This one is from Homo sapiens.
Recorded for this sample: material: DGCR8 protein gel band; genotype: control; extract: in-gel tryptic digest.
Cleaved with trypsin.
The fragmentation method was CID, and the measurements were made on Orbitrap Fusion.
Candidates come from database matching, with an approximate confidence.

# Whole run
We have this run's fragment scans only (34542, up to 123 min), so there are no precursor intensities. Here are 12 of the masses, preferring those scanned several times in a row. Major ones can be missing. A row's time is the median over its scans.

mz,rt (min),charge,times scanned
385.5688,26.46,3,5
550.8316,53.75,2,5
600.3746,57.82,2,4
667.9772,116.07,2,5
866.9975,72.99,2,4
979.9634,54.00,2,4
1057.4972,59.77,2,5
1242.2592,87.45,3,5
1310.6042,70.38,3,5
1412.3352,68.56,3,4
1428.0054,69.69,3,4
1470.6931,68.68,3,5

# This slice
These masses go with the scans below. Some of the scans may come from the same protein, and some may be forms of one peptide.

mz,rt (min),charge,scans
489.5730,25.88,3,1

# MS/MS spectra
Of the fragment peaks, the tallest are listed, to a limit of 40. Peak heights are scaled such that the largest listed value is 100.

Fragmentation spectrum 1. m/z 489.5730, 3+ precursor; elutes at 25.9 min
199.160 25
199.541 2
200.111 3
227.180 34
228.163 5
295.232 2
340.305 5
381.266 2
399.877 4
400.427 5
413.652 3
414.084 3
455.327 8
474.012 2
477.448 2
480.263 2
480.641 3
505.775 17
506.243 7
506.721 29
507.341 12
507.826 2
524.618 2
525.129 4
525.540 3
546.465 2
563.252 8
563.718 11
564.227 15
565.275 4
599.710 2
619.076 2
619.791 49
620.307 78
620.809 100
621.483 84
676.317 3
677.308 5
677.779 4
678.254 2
Annotation:
mz,ion
506.721,y9++
564.227,y10++ +D
677.308,y12++ +LI
227.180,b2 +LL
Hits:
- LLIDPN[Deamidated]C[Carbamidomethyl]SGHSPR (toss-up)

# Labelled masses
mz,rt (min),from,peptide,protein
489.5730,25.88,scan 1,LLIDPN[Deamidated]C[Carbamidomethyl]SGHSPR (uncertain),"DGCR8, if the peptide is right"